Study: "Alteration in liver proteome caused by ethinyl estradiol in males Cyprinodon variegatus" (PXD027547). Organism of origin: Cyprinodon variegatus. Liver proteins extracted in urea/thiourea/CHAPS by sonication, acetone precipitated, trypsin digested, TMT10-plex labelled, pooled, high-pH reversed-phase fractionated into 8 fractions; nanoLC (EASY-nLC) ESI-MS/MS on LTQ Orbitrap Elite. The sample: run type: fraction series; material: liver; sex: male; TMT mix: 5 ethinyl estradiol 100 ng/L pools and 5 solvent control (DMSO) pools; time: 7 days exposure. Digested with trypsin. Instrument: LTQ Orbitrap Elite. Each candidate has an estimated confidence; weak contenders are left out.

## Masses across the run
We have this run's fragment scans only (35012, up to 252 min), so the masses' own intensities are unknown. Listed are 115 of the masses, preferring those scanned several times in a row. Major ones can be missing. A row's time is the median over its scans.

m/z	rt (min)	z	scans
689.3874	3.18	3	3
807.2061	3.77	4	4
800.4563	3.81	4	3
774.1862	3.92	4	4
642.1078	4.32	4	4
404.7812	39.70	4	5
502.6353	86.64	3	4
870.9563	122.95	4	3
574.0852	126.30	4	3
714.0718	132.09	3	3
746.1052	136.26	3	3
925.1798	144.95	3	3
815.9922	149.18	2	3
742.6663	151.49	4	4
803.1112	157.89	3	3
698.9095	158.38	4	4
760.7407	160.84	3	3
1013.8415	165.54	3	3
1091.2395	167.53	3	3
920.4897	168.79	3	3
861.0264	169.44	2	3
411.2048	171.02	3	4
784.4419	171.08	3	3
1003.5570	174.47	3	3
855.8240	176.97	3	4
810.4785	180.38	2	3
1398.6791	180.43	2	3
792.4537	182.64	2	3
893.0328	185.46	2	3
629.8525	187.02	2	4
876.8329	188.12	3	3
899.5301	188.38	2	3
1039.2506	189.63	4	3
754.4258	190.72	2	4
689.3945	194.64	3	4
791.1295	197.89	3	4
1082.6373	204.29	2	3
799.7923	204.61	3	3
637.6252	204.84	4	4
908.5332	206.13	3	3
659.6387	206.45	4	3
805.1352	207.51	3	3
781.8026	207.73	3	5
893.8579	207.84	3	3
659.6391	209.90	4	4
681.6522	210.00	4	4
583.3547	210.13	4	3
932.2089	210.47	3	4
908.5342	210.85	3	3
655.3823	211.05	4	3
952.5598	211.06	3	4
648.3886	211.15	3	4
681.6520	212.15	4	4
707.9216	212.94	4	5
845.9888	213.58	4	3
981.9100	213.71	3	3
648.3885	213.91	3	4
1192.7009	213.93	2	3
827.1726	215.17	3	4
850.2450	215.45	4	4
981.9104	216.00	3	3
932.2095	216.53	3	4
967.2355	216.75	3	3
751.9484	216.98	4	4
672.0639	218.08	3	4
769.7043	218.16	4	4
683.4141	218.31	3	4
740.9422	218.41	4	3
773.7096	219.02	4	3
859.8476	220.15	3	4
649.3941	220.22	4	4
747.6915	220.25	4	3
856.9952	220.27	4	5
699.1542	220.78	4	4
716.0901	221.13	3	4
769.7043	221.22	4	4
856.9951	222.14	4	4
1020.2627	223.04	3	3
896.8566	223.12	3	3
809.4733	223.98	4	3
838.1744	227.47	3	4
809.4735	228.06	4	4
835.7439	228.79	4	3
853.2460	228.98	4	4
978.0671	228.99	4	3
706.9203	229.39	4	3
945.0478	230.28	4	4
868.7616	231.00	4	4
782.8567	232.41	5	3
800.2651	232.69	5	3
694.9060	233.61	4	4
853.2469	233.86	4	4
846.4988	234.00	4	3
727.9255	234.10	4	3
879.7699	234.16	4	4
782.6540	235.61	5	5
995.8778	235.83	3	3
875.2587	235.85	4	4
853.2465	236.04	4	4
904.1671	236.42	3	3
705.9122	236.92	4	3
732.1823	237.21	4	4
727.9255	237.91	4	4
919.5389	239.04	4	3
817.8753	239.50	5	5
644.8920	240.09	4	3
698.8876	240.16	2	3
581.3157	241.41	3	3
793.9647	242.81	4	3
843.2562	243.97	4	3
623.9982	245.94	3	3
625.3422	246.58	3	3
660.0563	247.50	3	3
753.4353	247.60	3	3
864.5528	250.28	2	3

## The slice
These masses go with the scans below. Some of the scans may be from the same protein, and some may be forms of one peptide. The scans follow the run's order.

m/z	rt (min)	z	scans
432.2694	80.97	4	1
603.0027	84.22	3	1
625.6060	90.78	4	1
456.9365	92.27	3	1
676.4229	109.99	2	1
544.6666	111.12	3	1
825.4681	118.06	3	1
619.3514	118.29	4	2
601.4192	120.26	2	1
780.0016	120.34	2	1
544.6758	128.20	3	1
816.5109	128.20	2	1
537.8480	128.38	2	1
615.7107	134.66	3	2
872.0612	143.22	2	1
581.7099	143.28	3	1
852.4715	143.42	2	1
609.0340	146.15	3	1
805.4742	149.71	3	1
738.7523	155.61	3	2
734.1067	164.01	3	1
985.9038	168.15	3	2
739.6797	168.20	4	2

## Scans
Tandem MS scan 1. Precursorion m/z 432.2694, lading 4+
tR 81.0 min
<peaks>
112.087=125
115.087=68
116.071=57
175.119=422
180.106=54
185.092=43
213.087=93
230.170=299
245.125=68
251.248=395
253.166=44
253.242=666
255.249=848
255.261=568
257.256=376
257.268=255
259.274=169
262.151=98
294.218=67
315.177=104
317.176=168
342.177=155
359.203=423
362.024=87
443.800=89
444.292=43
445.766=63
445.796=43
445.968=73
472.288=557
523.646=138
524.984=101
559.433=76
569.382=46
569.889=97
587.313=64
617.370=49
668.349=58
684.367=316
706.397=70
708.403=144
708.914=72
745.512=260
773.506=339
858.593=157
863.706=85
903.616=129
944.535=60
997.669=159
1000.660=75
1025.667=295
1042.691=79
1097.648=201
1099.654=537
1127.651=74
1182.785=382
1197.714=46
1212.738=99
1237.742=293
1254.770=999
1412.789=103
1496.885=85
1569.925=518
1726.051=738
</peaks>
Peak annotations: 175.119 -> y1 | 262.151 -> y2 | 359.203 -> y3 | 180.106 -> y3²⁺ | 472.288 -> y4 | 587.313 -> y5 | 684.367 -> y6 | 294.218 -> b1²⁺ | 773.506 -> b2 | 443.800 -> b3²⁺ | 1042.691 -> b4 | 1254.770 -> b6 | 245.125 -> y2-NH3 | 342.177 -> y3-NH3 | 1025.667 -> b4-NH3 | 1237.742 -> b6-NH3 | 559.433 -> a1 | 745.512 -> a2 | 858.593 -> a3 | 1726.051 -> precursor | 112.087 -> immonium R-NH3 | 230.170 -> whole tag
Best match: [TMT6plex]-K[TMT6plex]WIRPDLPSR, 0.99
From: Cystathionine beta-synthase (A0A3Q2D3F5)

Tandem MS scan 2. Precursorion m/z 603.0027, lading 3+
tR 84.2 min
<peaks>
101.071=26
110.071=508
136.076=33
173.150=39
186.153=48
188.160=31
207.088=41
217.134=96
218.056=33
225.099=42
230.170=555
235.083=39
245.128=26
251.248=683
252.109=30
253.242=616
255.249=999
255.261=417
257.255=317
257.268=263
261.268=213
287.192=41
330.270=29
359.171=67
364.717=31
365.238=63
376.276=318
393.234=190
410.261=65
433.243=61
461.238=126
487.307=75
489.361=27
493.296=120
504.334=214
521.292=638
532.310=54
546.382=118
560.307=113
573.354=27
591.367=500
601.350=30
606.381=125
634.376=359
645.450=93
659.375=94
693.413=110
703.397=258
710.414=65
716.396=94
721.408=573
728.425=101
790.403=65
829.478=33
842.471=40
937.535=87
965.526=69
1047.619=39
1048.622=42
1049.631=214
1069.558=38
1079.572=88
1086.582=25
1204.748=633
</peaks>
Peak annotations: 376.276 -> y1 | 504.334 -> y2 | 591.367 -> y3 | 728.425 -> y4 | 364.717 -> y4²⁺ | 842.471 -> y5 | 1086.582 -> y7 | 393.234 -> b1 | 521.292 -> b2 | 634.376 -> b3 | 721.408 -> b4 | 965.526 -> b6 | 1079.572 -> b7 | 487.307 -> y2-NH3 | 573.354 -> y3-H2O | 710.414 -> y4-H2O | 1069.558 -> y7-NH3 | 703.397 -> b4-H2O | 365.238 -> a1 | 493.296 -> a2 | 606.381 -> a3 | 693.413 -> a4 | 937.535 -> a6 | 359.171 -> int PFN | 101.071 -> immonium Q | 110.071 -> immonium H | 136.076 -> immonium Y | 230.170 -> whole tag
Best match: [TMT6plex]-YQLSPFNHSQK[TMT6plex], 0.99
From: Multifunctional fusion protein (A0A3Q2EDG7)

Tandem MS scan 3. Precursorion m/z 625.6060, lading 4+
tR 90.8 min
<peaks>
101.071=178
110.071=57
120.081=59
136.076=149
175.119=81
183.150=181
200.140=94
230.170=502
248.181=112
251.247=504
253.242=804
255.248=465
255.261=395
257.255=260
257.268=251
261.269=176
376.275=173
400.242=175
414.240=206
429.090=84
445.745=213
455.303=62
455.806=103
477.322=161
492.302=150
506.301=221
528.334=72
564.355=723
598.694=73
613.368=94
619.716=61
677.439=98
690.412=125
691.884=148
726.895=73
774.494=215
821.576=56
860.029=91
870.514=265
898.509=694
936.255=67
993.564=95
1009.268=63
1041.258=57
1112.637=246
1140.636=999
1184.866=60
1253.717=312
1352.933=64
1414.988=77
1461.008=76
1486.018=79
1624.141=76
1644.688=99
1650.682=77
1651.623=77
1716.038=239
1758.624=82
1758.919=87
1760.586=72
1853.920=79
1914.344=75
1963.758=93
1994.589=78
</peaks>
Peak annotations: 376.275 -> y1 | 477.322 -> y2 | 564.355 -> y3 | 677.439 -> y4 | 774.494 -> y5 | 690.412 -> b4 | 414.240 -> b5²⁺ | 898.509 -> b6 | 506.301 -> b7²⁺ | 1140.636 -> b8 | 1253.717 -> b9 | 691.884 -> b10²⁺ | 870.514 -> a6 | 1112.637 -> a8 | 101.071 -> immonium Q | 110.071 -> immonium H | 120.081 -> immonium F | 230.170 -> whole tag
Best match: FNAK[TMT6plex]HAIELESQQPISTK[TMT6plex], 0.99
From: Multifunctional fusion protein (A0A3Q2EDG7)

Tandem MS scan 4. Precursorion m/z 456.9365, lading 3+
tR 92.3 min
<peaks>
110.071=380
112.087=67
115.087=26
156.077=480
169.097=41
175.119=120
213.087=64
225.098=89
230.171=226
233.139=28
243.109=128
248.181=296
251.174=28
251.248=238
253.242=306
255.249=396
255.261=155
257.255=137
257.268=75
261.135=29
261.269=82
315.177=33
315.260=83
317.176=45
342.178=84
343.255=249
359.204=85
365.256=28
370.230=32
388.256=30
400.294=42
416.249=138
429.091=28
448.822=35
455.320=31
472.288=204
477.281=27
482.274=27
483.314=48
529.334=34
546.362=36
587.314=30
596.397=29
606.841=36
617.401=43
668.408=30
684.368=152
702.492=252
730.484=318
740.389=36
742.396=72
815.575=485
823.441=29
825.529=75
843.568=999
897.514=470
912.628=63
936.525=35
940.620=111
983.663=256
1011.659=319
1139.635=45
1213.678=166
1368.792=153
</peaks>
Relative to scan 1, this peptide measures about 357.26 Da lighter. The peaks in common include scan 1's y1, y3, y4, y5 and y6. Moved by the same mass: scan 1's b2 to 416.249 (b1 here), b6 to 897.514 (b5 here).
Peak annotations: 175.119 -> y1 | 359.204 -> y3 | 472.288 -> y4 | 587.314 -> y5 | 684.368 -> y6 | 477.281 -> y8²⁺ | 416.249 -> b1 | 529.334 -> b2 | 897.514 -> b5 | 342.178 -> y3-NH3 | 823.441 -> y7-NH3 | 936.525 -> y8-NH3 | 668.408 -> b3-NH3 | 388.256 -> a1 | 1368.792 -> precursor | 112.087 -> immonium R-NH3 | 230.171 -> whole tag
Best match: [TMT6plex]-WIRPDLPSR, 0.99
From: Cystathionine beta-synthase (A0A3Q2D3F5)

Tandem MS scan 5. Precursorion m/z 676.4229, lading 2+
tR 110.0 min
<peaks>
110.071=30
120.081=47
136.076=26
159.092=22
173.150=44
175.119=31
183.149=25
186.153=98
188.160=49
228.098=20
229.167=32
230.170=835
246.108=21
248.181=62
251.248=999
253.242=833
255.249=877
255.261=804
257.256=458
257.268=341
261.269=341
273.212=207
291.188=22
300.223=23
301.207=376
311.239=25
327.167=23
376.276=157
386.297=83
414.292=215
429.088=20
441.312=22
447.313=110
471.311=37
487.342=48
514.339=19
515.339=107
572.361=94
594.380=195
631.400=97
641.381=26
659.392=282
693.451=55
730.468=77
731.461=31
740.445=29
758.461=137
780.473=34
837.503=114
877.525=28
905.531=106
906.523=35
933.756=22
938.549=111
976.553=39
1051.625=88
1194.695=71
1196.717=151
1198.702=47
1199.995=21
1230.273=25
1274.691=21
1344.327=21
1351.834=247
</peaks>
Peak annotations: 376.276 -> y1 | 447.313 -> y2 | 594.380 -> y3 | 693.451 -> y4 | 837.503 -> y6 | 938.549 -> y7 | 1051.625 -> y8 | 301.207 -> b1 | 414.292 -> b2 | 515.339 -> b3 | 572.361 -> b4 | 659.392 -> b5 | 758.461 -> b6 | 905.531 -> b7 | 641.381 -> b5-H2O | 740.445 -> b6-H2O | 273.212 -> a1 | 386.297 -> a2 | 487.342 -> a3 | 631.400 -> a5 | 730.468 -> a6 | 1351.834 -> precursor | 228.098 -> int TGS-H2O | 246.108 -> int TGS | 120.081 -> immonium F | 230.170 -> whole tag
Best match: [TMT6plex]-ALTGSVFAK[TMT6plex], 0.99
From: Multifunctional fusion protein (A0A3Q2EDG7)

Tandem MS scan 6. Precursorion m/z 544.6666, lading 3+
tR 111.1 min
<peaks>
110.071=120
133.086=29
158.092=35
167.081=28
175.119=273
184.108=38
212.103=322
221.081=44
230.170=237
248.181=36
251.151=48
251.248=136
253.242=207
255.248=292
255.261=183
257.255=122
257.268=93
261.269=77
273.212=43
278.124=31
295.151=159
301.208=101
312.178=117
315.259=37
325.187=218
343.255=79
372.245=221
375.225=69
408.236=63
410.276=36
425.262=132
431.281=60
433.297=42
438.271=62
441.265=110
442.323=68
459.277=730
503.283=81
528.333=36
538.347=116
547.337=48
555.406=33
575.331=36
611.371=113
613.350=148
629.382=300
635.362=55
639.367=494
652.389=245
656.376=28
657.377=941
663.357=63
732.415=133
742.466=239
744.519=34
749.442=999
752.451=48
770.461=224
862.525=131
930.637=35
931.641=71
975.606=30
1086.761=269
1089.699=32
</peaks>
Peak annotations: 175.119 -> y1 | 312.178 -> y2 | 425.262 -> y3 | 538.347 -> y4 | 652.389 -> y5 | 749.442 -> y6 | 375.225 -> y6²⁺ | 862.525 -> y7 | 975.606 -> y8 | 301.208 -> b1 | 372.245 -> b2 | 459.277 -> b3 | 657.377 -> b5 | 770.461 -> b6 | 158.092 -> y1-NH3 | 295.151 -> y2-NH3 | 408.236 -> y3-NH3 | 635.362 -> y5-NH3 | 732.415 -> y6-NH3 | 441.265 -> b3-H2O | 639.367 -> b5-H2O | 752.451 -> b6-H2O | 273.212 -> a1 | 431.281 -> a3 | 629.382 -> a5 | 742.466 -> a6 | 184.108 -> int PN-CO | 212.103 -> int PN | 251.151 -> int LH | 325.187 -> int LPN | 438.271 -> int ILPN | 575.331 -> int PNILH | 110.071 -> immonium H | 230.170 -> whole tag
Best match: [TMT6plex]-AASPTILPNILHR, 0.99
From: Cystathionine beta-synthase (A0A3Q2D3F5)

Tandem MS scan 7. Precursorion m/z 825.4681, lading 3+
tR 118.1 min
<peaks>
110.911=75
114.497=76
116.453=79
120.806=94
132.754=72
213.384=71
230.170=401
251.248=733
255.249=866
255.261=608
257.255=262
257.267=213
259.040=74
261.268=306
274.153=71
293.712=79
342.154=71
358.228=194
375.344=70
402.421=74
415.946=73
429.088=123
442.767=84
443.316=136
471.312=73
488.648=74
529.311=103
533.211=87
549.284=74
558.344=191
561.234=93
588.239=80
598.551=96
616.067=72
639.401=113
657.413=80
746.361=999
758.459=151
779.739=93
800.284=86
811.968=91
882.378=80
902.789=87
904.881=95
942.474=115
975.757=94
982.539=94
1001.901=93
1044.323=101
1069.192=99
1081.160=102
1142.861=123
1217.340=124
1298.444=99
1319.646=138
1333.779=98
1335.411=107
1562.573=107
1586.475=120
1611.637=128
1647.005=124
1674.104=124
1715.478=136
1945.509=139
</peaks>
Peak annotations: 746.361 -> y6 | 358.228 -> b2 | 471.312 -> b3 | 558.344 -> b4 | 657.413 -> b5 | 758.459 -> b6 | 533.211 -> y4-NH3 | 639.401 -> b5-H2O | 443.316 -> a3 | 230.170 -> whole tag
Best match: [TMT6plex]-AGISVTVAGLTGK[TMT6plex]DPVQC[Carbamidomethyl]SR, 0.90
From: protein deglycase (A0A3Q2CVU6)

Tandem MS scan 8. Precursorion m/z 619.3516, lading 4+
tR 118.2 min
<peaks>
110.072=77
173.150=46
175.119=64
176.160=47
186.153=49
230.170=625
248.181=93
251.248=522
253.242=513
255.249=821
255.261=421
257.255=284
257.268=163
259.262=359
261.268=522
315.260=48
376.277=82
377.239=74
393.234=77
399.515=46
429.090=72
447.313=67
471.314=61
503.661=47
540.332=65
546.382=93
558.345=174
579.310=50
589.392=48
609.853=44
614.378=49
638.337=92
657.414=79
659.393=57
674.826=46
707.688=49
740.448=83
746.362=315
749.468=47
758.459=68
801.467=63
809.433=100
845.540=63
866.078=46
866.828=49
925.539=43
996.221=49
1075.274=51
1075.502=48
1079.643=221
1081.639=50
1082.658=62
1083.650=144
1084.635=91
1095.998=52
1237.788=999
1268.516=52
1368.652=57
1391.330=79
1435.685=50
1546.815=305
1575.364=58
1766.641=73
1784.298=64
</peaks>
Same neutral mass as scan 7, in a different charge state and at about the same time. The peaks in common include that scan's b3, b4, b5, b6 and y6.
Peak annotations: 175.119 -> y1 | 746.362 -> y6 | 638.337 -> y9²⁺ | 1546.815 -> y12 | 809.433 -> y13²⁺ | 471.314 -> b3 | 558.345 -> b4 | 657.414 -> b5 | 758.459 -> b6 | 540.332 -> b4-H2O | 740.448 -> b6-H2O | 230.170 -> whole tag
Best match: [TMT6plex]-AGISVTVAGLTGK[TMT6plex]DPVQC[Carbamidomethyl]SR, 0.90
From: protein deglycase (A0A3Q2CVU6)

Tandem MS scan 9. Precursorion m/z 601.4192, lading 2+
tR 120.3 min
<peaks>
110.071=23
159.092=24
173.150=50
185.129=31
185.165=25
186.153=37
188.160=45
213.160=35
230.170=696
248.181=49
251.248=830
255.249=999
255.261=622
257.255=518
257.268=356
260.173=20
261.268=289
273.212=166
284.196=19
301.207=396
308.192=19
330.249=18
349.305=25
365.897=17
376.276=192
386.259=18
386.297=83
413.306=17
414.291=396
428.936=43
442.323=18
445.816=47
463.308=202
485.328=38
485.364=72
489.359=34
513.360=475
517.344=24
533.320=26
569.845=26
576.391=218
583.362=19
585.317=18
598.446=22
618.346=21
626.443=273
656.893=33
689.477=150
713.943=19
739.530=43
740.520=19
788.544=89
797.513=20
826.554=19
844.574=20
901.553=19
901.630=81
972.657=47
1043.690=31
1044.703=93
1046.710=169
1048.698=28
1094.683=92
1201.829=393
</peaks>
Peak annotations: 376.276 -> y1 | 463.308 -> y2 | 576.391 -> y3 | 689.477 -> y4 | 788.544 -> y5 | 901.630 -> y6 | 301.207 -> b1 | 414.291 -> b2 | 513.360 -> b3 | 626.443 -> b4 | 739.530 -> b5 | 826.554 -> b6 | 386.259 -> y5-NH3²⁺ | 273.212 -> a1 | 386.297 -> a2 | 485.364 -> a3 | 598.446 -> a4 | 1201.829 -> precursor | 230.170 -> whole tag
Best match: [TMT6plex]-ALVILSK[TMT6plex], 0.99
From: protein deglycase (A0A3Q2CVU6)

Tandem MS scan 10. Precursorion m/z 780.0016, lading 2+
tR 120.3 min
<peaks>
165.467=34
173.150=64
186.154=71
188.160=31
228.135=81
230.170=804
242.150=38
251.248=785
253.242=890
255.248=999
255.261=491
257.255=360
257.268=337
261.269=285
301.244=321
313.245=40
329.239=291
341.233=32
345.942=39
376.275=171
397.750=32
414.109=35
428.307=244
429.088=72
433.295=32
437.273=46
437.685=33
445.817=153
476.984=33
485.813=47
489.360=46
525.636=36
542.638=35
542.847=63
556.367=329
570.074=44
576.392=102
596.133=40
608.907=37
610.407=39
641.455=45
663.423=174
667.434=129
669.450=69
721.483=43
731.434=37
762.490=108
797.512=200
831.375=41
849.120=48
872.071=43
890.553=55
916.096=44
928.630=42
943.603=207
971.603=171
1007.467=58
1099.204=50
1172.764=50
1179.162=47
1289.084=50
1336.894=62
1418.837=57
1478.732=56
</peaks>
Peak annotations: 376.275 -> y1 | 489.360 -> y2 | 576.392 -> y3 | 663.423 -> y4 | 762.490 -> y5 | 890.553 -> y6 | 329.239 -> b1 | 428.307 -> b2 | 556.367 -> b3 | 669.450 -> b4 | 797.512 -> b5 | 301.244 -> a1 | 641.455 -> a4 | 230.170 -> whole tag
Best match: [TMT6plex]-VVQLQVSSLK[TMT6plex], 0.99
From: omega-amidase (A0A3Q2FXU1)

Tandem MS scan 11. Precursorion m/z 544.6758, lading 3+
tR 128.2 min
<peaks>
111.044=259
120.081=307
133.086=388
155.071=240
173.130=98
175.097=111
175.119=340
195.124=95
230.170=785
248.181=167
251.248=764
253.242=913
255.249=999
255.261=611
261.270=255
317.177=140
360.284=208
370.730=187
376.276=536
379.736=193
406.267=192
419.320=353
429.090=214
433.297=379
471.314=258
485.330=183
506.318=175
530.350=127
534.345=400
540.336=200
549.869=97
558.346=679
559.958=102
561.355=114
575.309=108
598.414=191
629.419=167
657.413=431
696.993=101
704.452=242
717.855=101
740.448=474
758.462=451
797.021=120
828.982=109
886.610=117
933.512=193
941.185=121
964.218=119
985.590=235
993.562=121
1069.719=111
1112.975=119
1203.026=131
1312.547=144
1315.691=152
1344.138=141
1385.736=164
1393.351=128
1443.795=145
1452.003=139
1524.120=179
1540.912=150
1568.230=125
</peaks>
Against scan 8, this peptide measures about 842.37 Da lighter. Shared peaks include scan 8's b3, b4, b5 and b6. Shifted by that mass: scan 8's y12 to 704.452 (y5 here).
Peak annotations: 376.276 -> y1 | 433.297 -> y2 | 534.345 -> y3 | 704.452 -> y5 | 471.314 -> b3 | 558.346 -> b4 | 657.413 -> b5 | 758.462 -> b6 | 985.590 -> b9 | 629.419 -> y4-H2O | 379.736 -> y6-NH3²⁺ | 540.336 -> b4-H2O | 740.448 -> b6-H2O | 530.350 -> a4 | 230.170 -> whole tag
Best match: [TMT6plex]-AGISVTVAGLTGK[TMT6plex], 0.99
From: protein deglycase (A0A3Q2CVU6)

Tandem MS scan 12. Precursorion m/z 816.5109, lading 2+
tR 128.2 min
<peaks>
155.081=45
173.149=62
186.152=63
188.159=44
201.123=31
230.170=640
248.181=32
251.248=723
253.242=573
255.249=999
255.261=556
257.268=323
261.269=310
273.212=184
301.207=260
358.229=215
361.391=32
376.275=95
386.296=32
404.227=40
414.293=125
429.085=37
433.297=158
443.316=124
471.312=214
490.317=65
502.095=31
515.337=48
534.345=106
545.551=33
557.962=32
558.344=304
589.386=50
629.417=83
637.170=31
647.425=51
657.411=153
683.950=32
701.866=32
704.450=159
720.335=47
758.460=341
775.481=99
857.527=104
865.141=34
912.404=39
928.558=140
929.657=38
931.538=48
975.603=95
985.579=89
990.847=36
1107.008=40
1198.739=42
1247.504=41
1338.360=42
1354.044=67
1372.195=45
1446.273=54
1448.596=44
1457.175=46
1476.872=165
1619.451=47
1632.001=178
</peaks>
The same neutral mass as scan 11, at another charge and at about the same time. Recurring here: that scan's b4, b5, b6, b9, y1, y2, y3 and y5.
Peak annotations: 376.275 -> y1 | 433.297 -> y2 | 534.345 -> y3 | 647.425 -> y4 | 704.450 -> y5 | 775.481 -> y6 | 975.603 -> y8 | 301.207 -> b1 | 358.229 -> b2 | 471.312 -> b3 | 558.344 -> b4 | 657.411 -> b5 | 758.460 -> b6 | 857.527 -> b7 | 928.558 -> b8 | 985.579 -> b9 | 629.417 -> y4-H2O | 273.212 -> a1 | 443.316 -> a3 | 1632.001 -> precursor | 230.170 -> whole tag
Best match: [TMT6plex]-AGISVTVAGLTGK[TMT6plex], 0.99
From: protein deglycase (A0A3Q2CVU6)
Looks chimeric with: [TMT6plex]-ALTGPVYLVGGK[TMT6plex] [z=2] - 414.293 -> b2 | 490.317 -> y3 | 515.337 -> b3 | 589.386 -> y4 | 931.538 -> b7

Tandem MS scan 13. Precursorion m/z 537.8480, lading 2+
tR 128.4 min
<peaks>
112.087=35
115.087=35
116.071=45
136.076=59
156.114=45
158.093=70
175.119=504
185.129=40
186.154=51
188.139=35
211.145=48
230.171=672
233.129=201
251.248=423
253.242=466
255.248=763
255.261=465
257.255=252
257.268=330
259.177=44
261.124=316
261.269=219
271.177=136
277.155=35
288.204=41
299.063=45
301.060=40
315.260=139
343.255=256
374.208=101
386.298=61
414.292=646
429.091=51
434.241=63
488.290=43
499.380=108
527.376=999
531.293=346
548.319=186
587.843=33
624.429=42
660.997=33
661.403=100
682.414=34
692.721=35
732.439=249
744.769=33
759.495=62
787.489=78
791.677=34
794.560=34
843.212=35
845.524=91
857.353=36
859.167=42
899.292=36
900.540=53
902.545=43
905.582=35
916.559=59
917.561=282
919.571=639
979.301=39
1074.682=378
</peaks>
Peak annotations: 175.119 -> y1 | 288.204 -> y2 | 548.319 -> y4 | 661.403 -> y5 | 732.439 -> y6 | 343.255 -> b1 | 414.292 -> b2 | 527.376 -> b3 | 624.429 -> b4 | 787.489 -> b5 | 158.093 -> y1-NH3 | 271.177 -> y2-NH3 | 434.241 -> y3-NH3 | 531.293 -> y4-NH3 | 315.260 -> a1 | 386.298 -> a2 | 499.380 -> a3 | 759.495 -> a5 | 1074.682 -> precursor | 374.208 -> int LPY | 112.087 -> immonium R-NH3 | 136.076 -> immonium Y | 230.171 -> whole tag
Best match: [TMT6plex]-LALPYLR, 0.99
From: Hydroxysteroid (17-beta) dehydrogenase 14 (A0A3Q2D2X1)

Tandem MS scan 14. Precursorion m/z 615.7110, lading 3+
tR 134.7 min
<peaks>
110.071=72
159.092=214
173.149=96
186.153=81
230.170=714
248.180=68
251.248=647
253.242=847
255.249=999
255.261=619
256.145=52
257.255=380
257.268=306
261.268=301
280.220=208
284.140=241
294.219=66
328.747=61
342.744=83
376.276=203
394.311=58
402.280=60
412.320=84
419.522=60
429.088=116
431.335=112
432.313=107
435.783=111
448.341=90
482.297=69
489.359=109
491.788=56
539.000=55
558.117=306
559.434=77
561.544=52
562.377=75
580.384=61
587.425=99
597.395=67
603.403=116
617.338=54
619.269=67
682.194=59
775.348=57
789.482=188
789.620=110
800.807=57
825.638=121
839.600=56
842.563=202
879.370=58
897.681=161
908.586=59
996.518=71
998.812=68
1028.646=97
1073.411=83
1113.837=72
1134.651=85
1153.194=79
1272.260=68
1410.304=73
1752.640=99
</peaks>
Peak annotations: 376.276 -> y1 | 489.359 -> y2 | 603.403 -> y3 | 789.482 -> y4 | 587.425 -> b1 | 294.219 -> b1²⁺ | 342.744 -> b2²⁺ | 435.783 -> b3²⁺ | 559.434 -> a1 | 842.563 -> a3 | 159.092 -> immonium W | 230.170 -> whole tag
Best match: [TMT6plex]-K[TMT6plex]PWWWNLK[TMT6plex], 0.90
From: Cystathionine beta-synthase (A0A3Q2D3F5)

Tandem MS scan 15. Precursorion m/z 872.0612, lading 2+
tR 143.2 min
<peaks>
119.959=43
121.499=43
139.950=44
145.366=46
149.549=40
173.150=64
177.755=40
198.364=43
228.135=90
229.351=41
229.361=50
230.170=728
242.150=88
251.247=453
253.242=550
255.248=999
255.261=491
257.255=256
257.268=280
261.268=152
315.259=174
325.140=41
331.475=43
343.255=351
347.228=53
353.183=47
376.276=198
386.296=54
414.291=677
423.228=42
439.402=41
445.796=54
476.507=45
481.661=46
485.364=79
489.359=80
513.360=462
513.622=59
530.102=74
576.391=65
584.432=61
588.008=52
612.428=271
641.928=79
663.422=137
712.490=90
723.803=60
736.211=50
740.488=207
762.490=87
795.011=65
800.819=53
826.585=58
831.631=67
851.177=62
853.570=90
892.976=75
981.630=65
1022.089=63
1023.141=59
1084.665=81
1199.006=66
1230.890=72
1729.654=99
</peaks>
Against scan 10, this peptide measures about 184.12 Da heavier. Recurring here: that scan's y1, y2, y3, y4 and y5. Moved by the same mass: that scan's b1 to 513.360 (b3 here), b2 to 612.428 (b4 here), b3 to 740.488 (b5 here), b4 to 853.570 (b6 here), b5 to 981.630 (b7 here).
Peak annotations: 376.276 -> y1 | 489.359 -> y2 | 576.391 -> y3 | 663.422 -> y4 | 762.490 -> y5 | 343.255 -> b1 | 414.291 -> b2 | 513.360 -> b3 | 612.428 -> b4 | 740.488 -> b5 | 853.570 -> b6 | 981.630 -> b7 | 315.259 -> a1 | 386.296 -> a2 | 485.364 -> a3 | 584.432 -> a4 | 712.490 -> a5 | 230.170 -> whole tag
Best match: [TMT6plex]-LAVVQLQVSSLK[TMT6plex], 0.99
From: omega-amidase (A0A3Q2FXU1)

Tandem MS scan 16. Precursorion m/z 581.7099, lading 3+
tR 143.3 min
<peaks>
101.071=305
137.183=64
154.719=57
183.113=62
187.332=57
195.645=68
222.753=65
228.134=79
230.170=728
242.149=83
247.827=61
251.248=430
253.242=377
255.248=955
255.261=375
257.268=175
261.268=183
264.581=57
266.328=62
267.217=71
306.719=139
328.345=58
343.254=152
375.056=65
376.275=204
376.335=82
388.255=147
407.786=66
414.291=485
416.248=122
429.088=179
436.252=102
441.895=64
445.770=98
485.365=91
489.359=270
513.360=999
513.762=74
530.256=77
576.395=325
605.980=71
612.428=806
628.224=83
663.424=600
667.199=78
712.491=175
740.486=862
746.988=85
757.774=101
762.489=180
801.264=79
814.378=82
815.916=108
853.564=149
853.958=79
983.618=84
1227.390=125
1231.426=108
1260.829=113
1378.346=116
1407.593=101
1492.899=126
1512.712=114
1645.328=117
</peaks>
Same neutral mass as scan 15, at another charge and at about the same time. The peaks in common include that scan's b4, b5, b6, y1, y2, y3, y4 and y5.
Peak annotations: 376.275 -> y1 | 489.359 -> y2 | 576.395 -> y3 | 663.424 -> y4 | 762.489 -> y5 | 343.254 -> b1 | 414.291 -> b2 | 513.360 -> b3 | 612.428 -> b4 | 740.486 -> b5 | 853.564 -> b6 | 485.365 -> a3 | 712.491 -> a5 | 228.134 -> int VQ | 242.149 -> int QL | 101.071 -> immonium Q | 230.170 -> whole tag
Best match: [TMT6plex]-LAVVQLQVSSLK[TMT6plex], 0.99
From: omega-amidase (A0A3Q2FXU1)

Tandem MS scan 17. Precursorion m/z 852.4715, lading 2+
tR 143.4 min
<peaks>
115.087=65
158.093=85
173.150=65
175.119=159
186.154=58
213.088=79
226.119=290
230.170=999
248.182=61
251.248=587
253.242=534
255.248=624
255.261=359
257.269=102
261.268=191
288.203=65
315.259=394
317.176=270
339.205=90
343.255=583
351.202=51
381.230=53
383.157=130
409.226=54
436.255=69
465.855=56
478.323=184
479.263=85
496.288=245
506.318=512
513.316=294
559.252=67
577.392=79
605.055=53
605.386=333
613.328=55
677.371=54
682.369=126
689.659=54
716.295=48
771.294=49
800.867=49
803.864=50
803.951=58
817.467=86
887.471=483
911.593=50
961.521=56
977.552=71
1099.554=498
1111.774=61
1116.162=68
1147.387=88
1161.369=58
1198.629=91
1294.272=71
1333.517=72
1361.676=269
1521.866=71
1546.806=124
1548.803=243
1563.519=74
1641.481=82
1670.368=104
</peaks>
Peak annotations: 175.119 -> y1 | 288.203 -> y2 | 513.316 -> y4 | 887.471 -> y7 | 1099.554 -> y9 | 1198.629 -> y10 | 1361.676 -> y11 | 343.255 -> b1 | 506.318 -> b2 | 605.386 -> b3 | 817.467 -> b5 | 158.093 -> y1-NH3 | 496.288 -> y4-NH3 | 682.369 -> y5-NH3 | 315.259 -> a1 | 478.323 -> a2 | 577.392 -> a3 | 213.088 -> int PD | 226.119 -> int PQ | 339.205 -> int PQI | 230.170 -> whole tag
Best match: [TMT6plex]-LYVPDSTWPQIR, 0.99
From: Multifunctional fusion protein (A0A3Q2EDG7)

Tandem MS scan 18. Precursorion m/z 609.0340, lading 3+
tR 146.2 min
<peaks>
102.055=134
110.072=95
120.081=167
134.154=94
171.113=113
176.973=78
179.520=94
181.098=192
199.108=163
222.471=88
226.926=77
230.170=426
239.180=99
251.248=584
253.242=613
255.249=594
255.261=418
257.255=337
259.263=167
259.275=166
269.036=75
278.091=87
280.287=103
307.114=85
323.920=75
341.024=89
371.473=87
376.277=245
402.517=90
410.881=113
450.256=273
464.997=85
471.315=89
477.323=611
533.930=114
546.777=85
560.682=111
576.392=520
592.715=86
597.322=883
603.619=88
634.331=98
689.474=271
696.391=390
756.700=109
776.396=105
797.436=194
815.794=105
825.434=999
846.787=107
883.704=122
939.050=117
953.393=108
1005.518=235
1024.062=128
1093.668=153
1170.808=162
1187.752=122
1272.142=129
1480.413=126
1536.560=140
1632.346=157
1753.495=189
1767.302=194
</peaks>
Peak annotations: 376.277 -> y1 | 477.323 -> y2 | 576.392 -> y3 | 689.474 -> y4 | 450.256 -> b2 | 597.322 -> b3 | 696.391 -> b4 | 825.434 -> b5 | 1005.518 -> b7-H2O | 797.436 -> a5 | 102.055 -> immonium E | 120.081 -> immonium F | 230.170 -> whole tag
Best match: [TMT6plex]-GYFVEPTIIVTK[TMT6plex], 0.99
From: Multifunctional fusion protein (A0A3Q2EDG7)

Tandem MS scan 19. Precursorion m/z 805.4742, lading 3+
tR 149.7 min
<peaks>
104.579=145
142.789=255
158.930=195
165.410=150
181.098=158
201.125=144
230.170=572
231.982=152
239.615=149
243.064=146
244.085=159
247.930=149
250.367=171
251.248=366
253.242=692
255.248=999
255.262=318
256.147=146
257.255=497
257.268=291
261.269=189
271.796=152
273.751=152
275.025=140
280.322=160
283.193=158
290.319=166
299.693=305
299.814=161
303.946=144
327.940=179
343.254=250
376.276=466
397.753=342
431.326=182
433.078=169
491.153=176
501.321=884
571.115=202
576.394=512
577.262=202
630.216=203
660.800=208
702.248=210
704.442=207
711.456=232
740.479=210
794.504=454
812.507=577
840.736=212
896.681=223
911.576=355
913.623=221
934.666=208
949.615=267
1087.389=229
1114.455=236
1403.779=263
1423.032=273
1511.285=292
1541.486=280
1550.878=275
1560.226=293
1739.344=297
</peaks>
Peak annotations: 376.276 -> y1 | 576.394 -> y3 | 704.442 -> y4 | 343.254 -> b1 | 501.321 -> b3 | 711.456 -> b5 | 812.507 -> b6 | 911.576 -> b7 | 794.504 -> b6-H2O | 230.170 -> whole tag
Best match: [TMT6plex]-LSAPLTVLPTVTC[Carbamidomethyl]QQSIK[TMT6plex], 0.90
From: Cystathionine beta-synthase (A0A3Q2D3F5)

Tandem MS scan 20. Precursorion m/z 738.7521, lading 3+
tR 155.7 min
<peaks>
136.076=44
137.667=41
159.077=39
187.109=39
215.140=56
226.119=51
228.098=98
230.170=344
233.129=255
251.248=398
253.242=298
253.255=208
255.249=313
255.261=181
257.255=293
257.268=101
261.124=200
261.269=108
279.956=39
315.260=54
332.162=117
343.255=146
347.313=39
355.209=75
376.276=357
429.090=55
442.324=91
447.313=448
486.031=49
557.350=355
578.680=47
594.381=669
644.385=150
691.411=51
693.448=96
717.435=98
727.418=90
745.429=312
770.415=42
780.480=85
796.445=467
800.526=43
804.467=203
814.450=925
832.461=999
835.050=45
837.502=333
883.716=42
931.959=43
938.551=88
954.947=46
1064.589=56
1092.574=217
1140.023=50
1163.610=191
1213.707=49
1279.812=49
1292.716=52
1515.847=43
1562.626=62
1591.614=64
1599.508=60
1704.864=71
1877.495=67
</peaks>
Relative to scan 5, this peptide measures about 862.40 Da heavier. The peaks in common include scan 5's y1, y2, y3, y4, y6 and y7. Shifted by that mass: scan 5's b1 to 1163.610 (b9 here).
Peak annotations: 376.276 -> y1 | 447.313 -> y2 | 594.381 -> y3 | 693.448 -> y4 | 780.480 -> y5 | 837.502 -> y6 | 938.551 -> y7 | 343.255 -> b1 | 442.324 -> b2 | 557.350 -> b3 | 644.385 -> b4 | 745.429 -> b5 | 832.461 -> b6 | 1092.574 -> b8 | 1163.610 -> b9 | 727.418 -> b5-H2O | 814.450 -> b6-H2O | 315.260 -> a1 | 717.435 -> a5 | 804.467 -> a6 | 1064.589 -> a8 | 159.077 -> int TG | 187.109 -> int SV | 215.140 -> int LT | 233.129 -> int PY-CO | 261.124 -> int PY | 332.162 -> int PYA | 136.076 -> immonium Y | 230.170 -> whole tag
Best match: [TMT6plex]-LVDSTSPYALTGSVFAK[TMT6plex], 0.99
From: Multifunctional fusion protein (A0A3Q2EDG7)

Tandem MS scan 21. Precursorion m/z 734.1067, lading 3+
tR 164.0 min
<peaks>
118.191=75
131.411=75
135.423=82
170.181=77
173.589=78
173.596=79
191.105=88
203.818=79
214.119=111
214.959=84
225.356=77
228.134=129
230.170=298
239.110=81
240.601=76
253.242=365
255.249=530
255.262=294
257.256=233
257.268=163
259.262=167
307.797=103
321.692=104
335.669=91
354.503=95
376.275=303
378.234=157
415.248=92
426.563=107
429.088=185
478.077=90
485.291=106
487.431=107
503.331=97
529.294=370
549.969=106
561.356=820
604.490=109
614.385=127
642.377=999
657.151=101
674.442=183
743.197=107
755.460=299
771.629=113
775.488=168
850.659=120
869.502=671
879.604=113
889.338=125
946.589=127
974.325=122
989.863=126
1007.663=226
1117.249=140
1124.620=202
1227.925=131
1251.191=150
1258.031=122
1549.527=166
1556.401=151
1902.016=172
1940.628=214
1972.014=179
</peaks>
Peak annotations: 376.275 -> y1 | 561.356 -> y3 | 674.442 -> y4 | 775.488 -> y5 | 415.248 -> b2 | 529.294 -> b3 | 642.377 -> b4 | 755.460 -> b5 | 869.502 -> b6 | 1124.620 -> b9-H2O | 614.385 -> a4 | 230.170 -> whole tag
Best match: [TMT6plex]-QGNIINVSSLVATIGQK[TMT6plex], 0.99
From: Hydroxysteroid (17-beta) dehydrogenase 14 (A0A3Q2D2X1)

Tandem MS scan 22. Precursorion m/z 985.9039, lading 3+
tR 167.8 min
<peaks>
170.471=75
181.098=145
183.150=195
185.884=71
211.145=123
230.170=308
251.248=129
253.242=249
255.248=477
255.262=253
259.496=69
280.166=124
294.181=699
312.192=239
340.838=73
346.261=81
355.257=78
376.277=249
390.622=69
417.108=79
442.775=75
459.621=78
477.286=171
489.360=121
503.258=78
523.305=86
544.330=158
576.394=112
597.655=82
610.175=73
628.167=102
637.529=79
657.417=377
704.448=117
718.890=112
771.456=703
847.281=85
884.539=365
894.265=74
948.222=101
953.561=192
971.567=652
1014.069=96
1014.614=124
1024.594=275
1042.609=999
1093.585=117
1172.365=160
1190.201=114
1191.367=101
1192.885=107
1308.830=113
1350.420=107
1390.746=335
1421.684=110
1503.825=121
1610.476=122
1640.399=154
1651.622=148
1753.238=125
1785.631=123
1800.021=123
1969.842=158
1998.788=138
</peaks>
Against scan 19, this peptide measures about 541.29 Da heavier. The peaks in common include scan 19's y1, y3 and y4. Moved by the same mass: scan 19's b1 to 884.539 (b6 here), b3 to 1042.609 (b8 here).
Peak annotations: 376.277 -> y1 | 489.360 -> y2 | 576.394 -> y3 | 704.448 -> y4 | 1093.585 -> y7 | 1390.746 -> y10 | 1503.825 -> y11 | 544.330 -> b3 | 657.417 -> b4 | 771.456 -> b5 | 884.539 -> b6 | 971.567 -> b7 | 1042.609 -> b8 | 1800.021 -> y14-NH3 | 953.561 -> b7-H2O | 1024.594 -> b8-H2O | 1014.614 -> a8 | 183.150 -> int PL-CO | 211.145 -> int PL | 294.181 -> int PLT-H2O | 312.192 -> int PLT | 230.170 -> whole tag
Best match: [TMT6plex]-VQSLNLSAPLTVLPTVTC[Carbamidomethyl]QQSIK[TMT6plex], 0.99
From: Cystathionine beta-synthase (A0A3Q2D3F5)

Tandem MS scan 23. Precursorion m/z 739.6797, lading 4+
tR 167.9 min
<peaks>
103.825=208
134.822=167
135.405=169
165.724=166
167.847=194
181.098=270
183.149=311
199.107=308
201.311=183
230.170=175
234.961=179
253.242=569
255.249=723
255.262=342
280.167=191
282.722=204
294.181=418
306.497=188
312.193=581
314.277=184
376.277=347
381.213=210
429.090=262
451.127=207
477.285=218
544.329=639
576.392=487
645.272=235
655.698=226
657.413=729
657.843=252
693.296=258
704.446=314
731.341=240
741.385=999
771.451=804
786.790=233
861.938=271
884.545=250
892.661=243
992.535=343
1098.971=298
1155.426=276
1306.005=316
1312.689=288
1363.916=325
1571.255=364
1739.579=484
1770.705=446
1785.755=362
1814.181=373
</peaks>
The same neutral mass as scan 22, at another charge and at about the same time. The peaks in common include scan 22's b3, b4, b5, b6, y1, y3 and y4.
Peak annotations: 376.277 -> y1 | 576.392 -> y3 | 704.446 -> y4 | 992.535 -> y6 | 544.329 -> b3 | 657.413 -> b4 | 771.451 -> b5 | 884.545 -> b6 | 294.181 -> int PLT-H2O | 312.193 -> int PLT | 230.170 -> whole tag
Best match: [TMT6plex]-VQSLNLSAPLTVLPTVTC[Carbamidomethyl]QQSIK[TMT6plex], 0.90
From: Cystathionine beta-synthase (A0A3Q2D3F5)

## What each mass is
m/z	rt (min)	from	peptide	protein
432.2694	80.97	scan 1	[TMT6plex]-K[TMT6plex]WIRPDLPSR	Cystathionine beta-synthase (A0A3Q2D3F5)
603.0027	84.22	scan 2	[TMT6plex]-YQLSPFNHSQK[TMT6plex]	Multifunctional fusion protein (A0A3Q2EDG7)
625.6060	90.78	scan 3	FNAK[TMT6plex]HAIELESQQPISTK[TMT6plex]	Multifunctional fusion protein (A0A3Q2EDG7)
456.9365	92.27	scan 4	[TMT6plex]-WIRPDLPSR	Cystathionine beta-synthase (A0A3Q2D3F5)
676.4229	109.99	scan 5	[TMT6plex]-ALTGSVFAK[TMT6plex]	Multifunctional fusion protein (A0A3Q2EDG7)
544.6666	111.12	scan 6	[TMT6plex]-AASPTILPNILHR	Cystathionine beta-synthase (A0A3Q2D3F5)
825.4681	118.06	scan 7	[TMT6plex]-AGISVTVAGLTGK[TMT6plex]DPVQC[Carbamidomethyl]SR	protein deglycase (A0A3Q2CVU6)
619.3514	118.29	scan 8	[TMT6plex]-AGISVTVAGLTGK[TMT6plex]DPVQC[Carbamidomethyl]SR	protein deglycase (A0A3Q2CVU6)
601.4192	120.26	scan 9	[TMT6plex]-ALVILSK[TMT6plex]	protein deglycase (A0A3Q2CVU6)
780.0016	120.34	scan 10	[TMT6plex]-VVQLQVSSLK[TMT6plex]	omega-amidase (A0A3Q2FXU1)
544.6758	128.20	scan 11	[TMT6plex]-AGISVTVAGLTGK[TMT6plex]	protein deglycase (A0A3Q2CVU6)
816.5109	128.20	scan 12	[TMT6plex]-AGISVTVAGLTGK[TMT6plex]	protein deglycase (A0A3Q2CVU6)
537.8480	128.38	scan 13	[TMT6plex]-LALPYLR	Hydroxysteroid (17-beta) dehydrogenase 14 (A0A3Q2D2X1)
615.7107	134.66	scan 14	[TMT6plex]-K[TMT6plex]PWWWNLK[TMT6plex]	Cystathionine beta-synthase (A0A3Q2D3F5)
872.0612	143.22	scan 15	[TMT6plex]-LAVVQLQVSSLK[TMT6plex]	omega-amidase (A0A3Q2FXU1)
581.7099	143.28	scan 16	[TMT6plex]-LAVVQLQVSSLK[TMT6plex]	omega-amidase (A0A3Q2FXU1)
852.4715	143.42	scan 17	[TMT6plex]-LYVPDSTWPQIR	Multifunctional fusion protein (A0A3Q2EDG7)
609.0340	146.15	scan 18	[TMT6plex]-GYFVEPTIIVTK[TMT6plex]	Multifunctional fusion protein (A0A3Q2EDG7)
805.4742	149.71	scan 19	[TMT6plex]-LSAPLTVLPTVTC[Carbamidomethyl]QQSIK[TMT6plex]	Cystathionine beta-synthase (A0A3Q2D3F5)
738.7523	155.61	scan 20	[TMT6plex]-LVDSTSPYALTGSVFAK[TMT6plex]	Multifunctional fusion protein (A0A3Q2EDG7)
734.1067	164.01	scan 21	[TMT6plex]-QGNIINVSSLVATIGQK[TMT6plex]	Hydroxysteroid (17-beta) dehydrogenase 14 (A0A3Q2D2X1)
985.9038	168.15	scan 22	[TMT6plex]-VQSLNLSAPLTVLPTVTC[Carbamidomethyl]QQSIK[TMT6plex]	Cystathionine beta-synthase (A0A3Q2D3F5)
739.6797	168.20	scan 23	[TMT6plex]-VQSLNLSAPLTVLPTVTC[Carbamidomethyl]QQSIK[TMT6plex]	Cystathionine beta-synthase (A0A3Q2D3F5)

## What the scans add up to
- Scans 1, 4, 6, 14, 19, 22 and 23: 6 peptides of Cystathionine beta-synthase (A0A3Q2D3F5). These scans cover residues 66-75, 95-107 and 430-460 of its 584 residues.
- Scans 2, 3, 5, 17, 18 and 20: 6 peptides of Multifunctional fusion protein (A0A3Q2EDG7). These scans cover residues 73-83, 165-182, 347-358, 419-430 and 462-478 of its 556 residues.
- Scans 7, 8, 9, 11 and 12: 3 peptides of protein deglycase (A0A3Q2CVU6). These scans cover residues 6-12 and 29-48 of its 189 residues.
- Scans 10, 15 and 16: 2 peptides of omega-amidase (A0A3Q2FXU1). These scans cover residues 13-24 of its 283 residues.
- Scans 13 and 21: 2 peptides of Hydroxysteroid (17-beta) dehydrogenase 14 (A0A3Q2D2X1). These scans cover residues 127-133 and 136-152 of its 264 residues.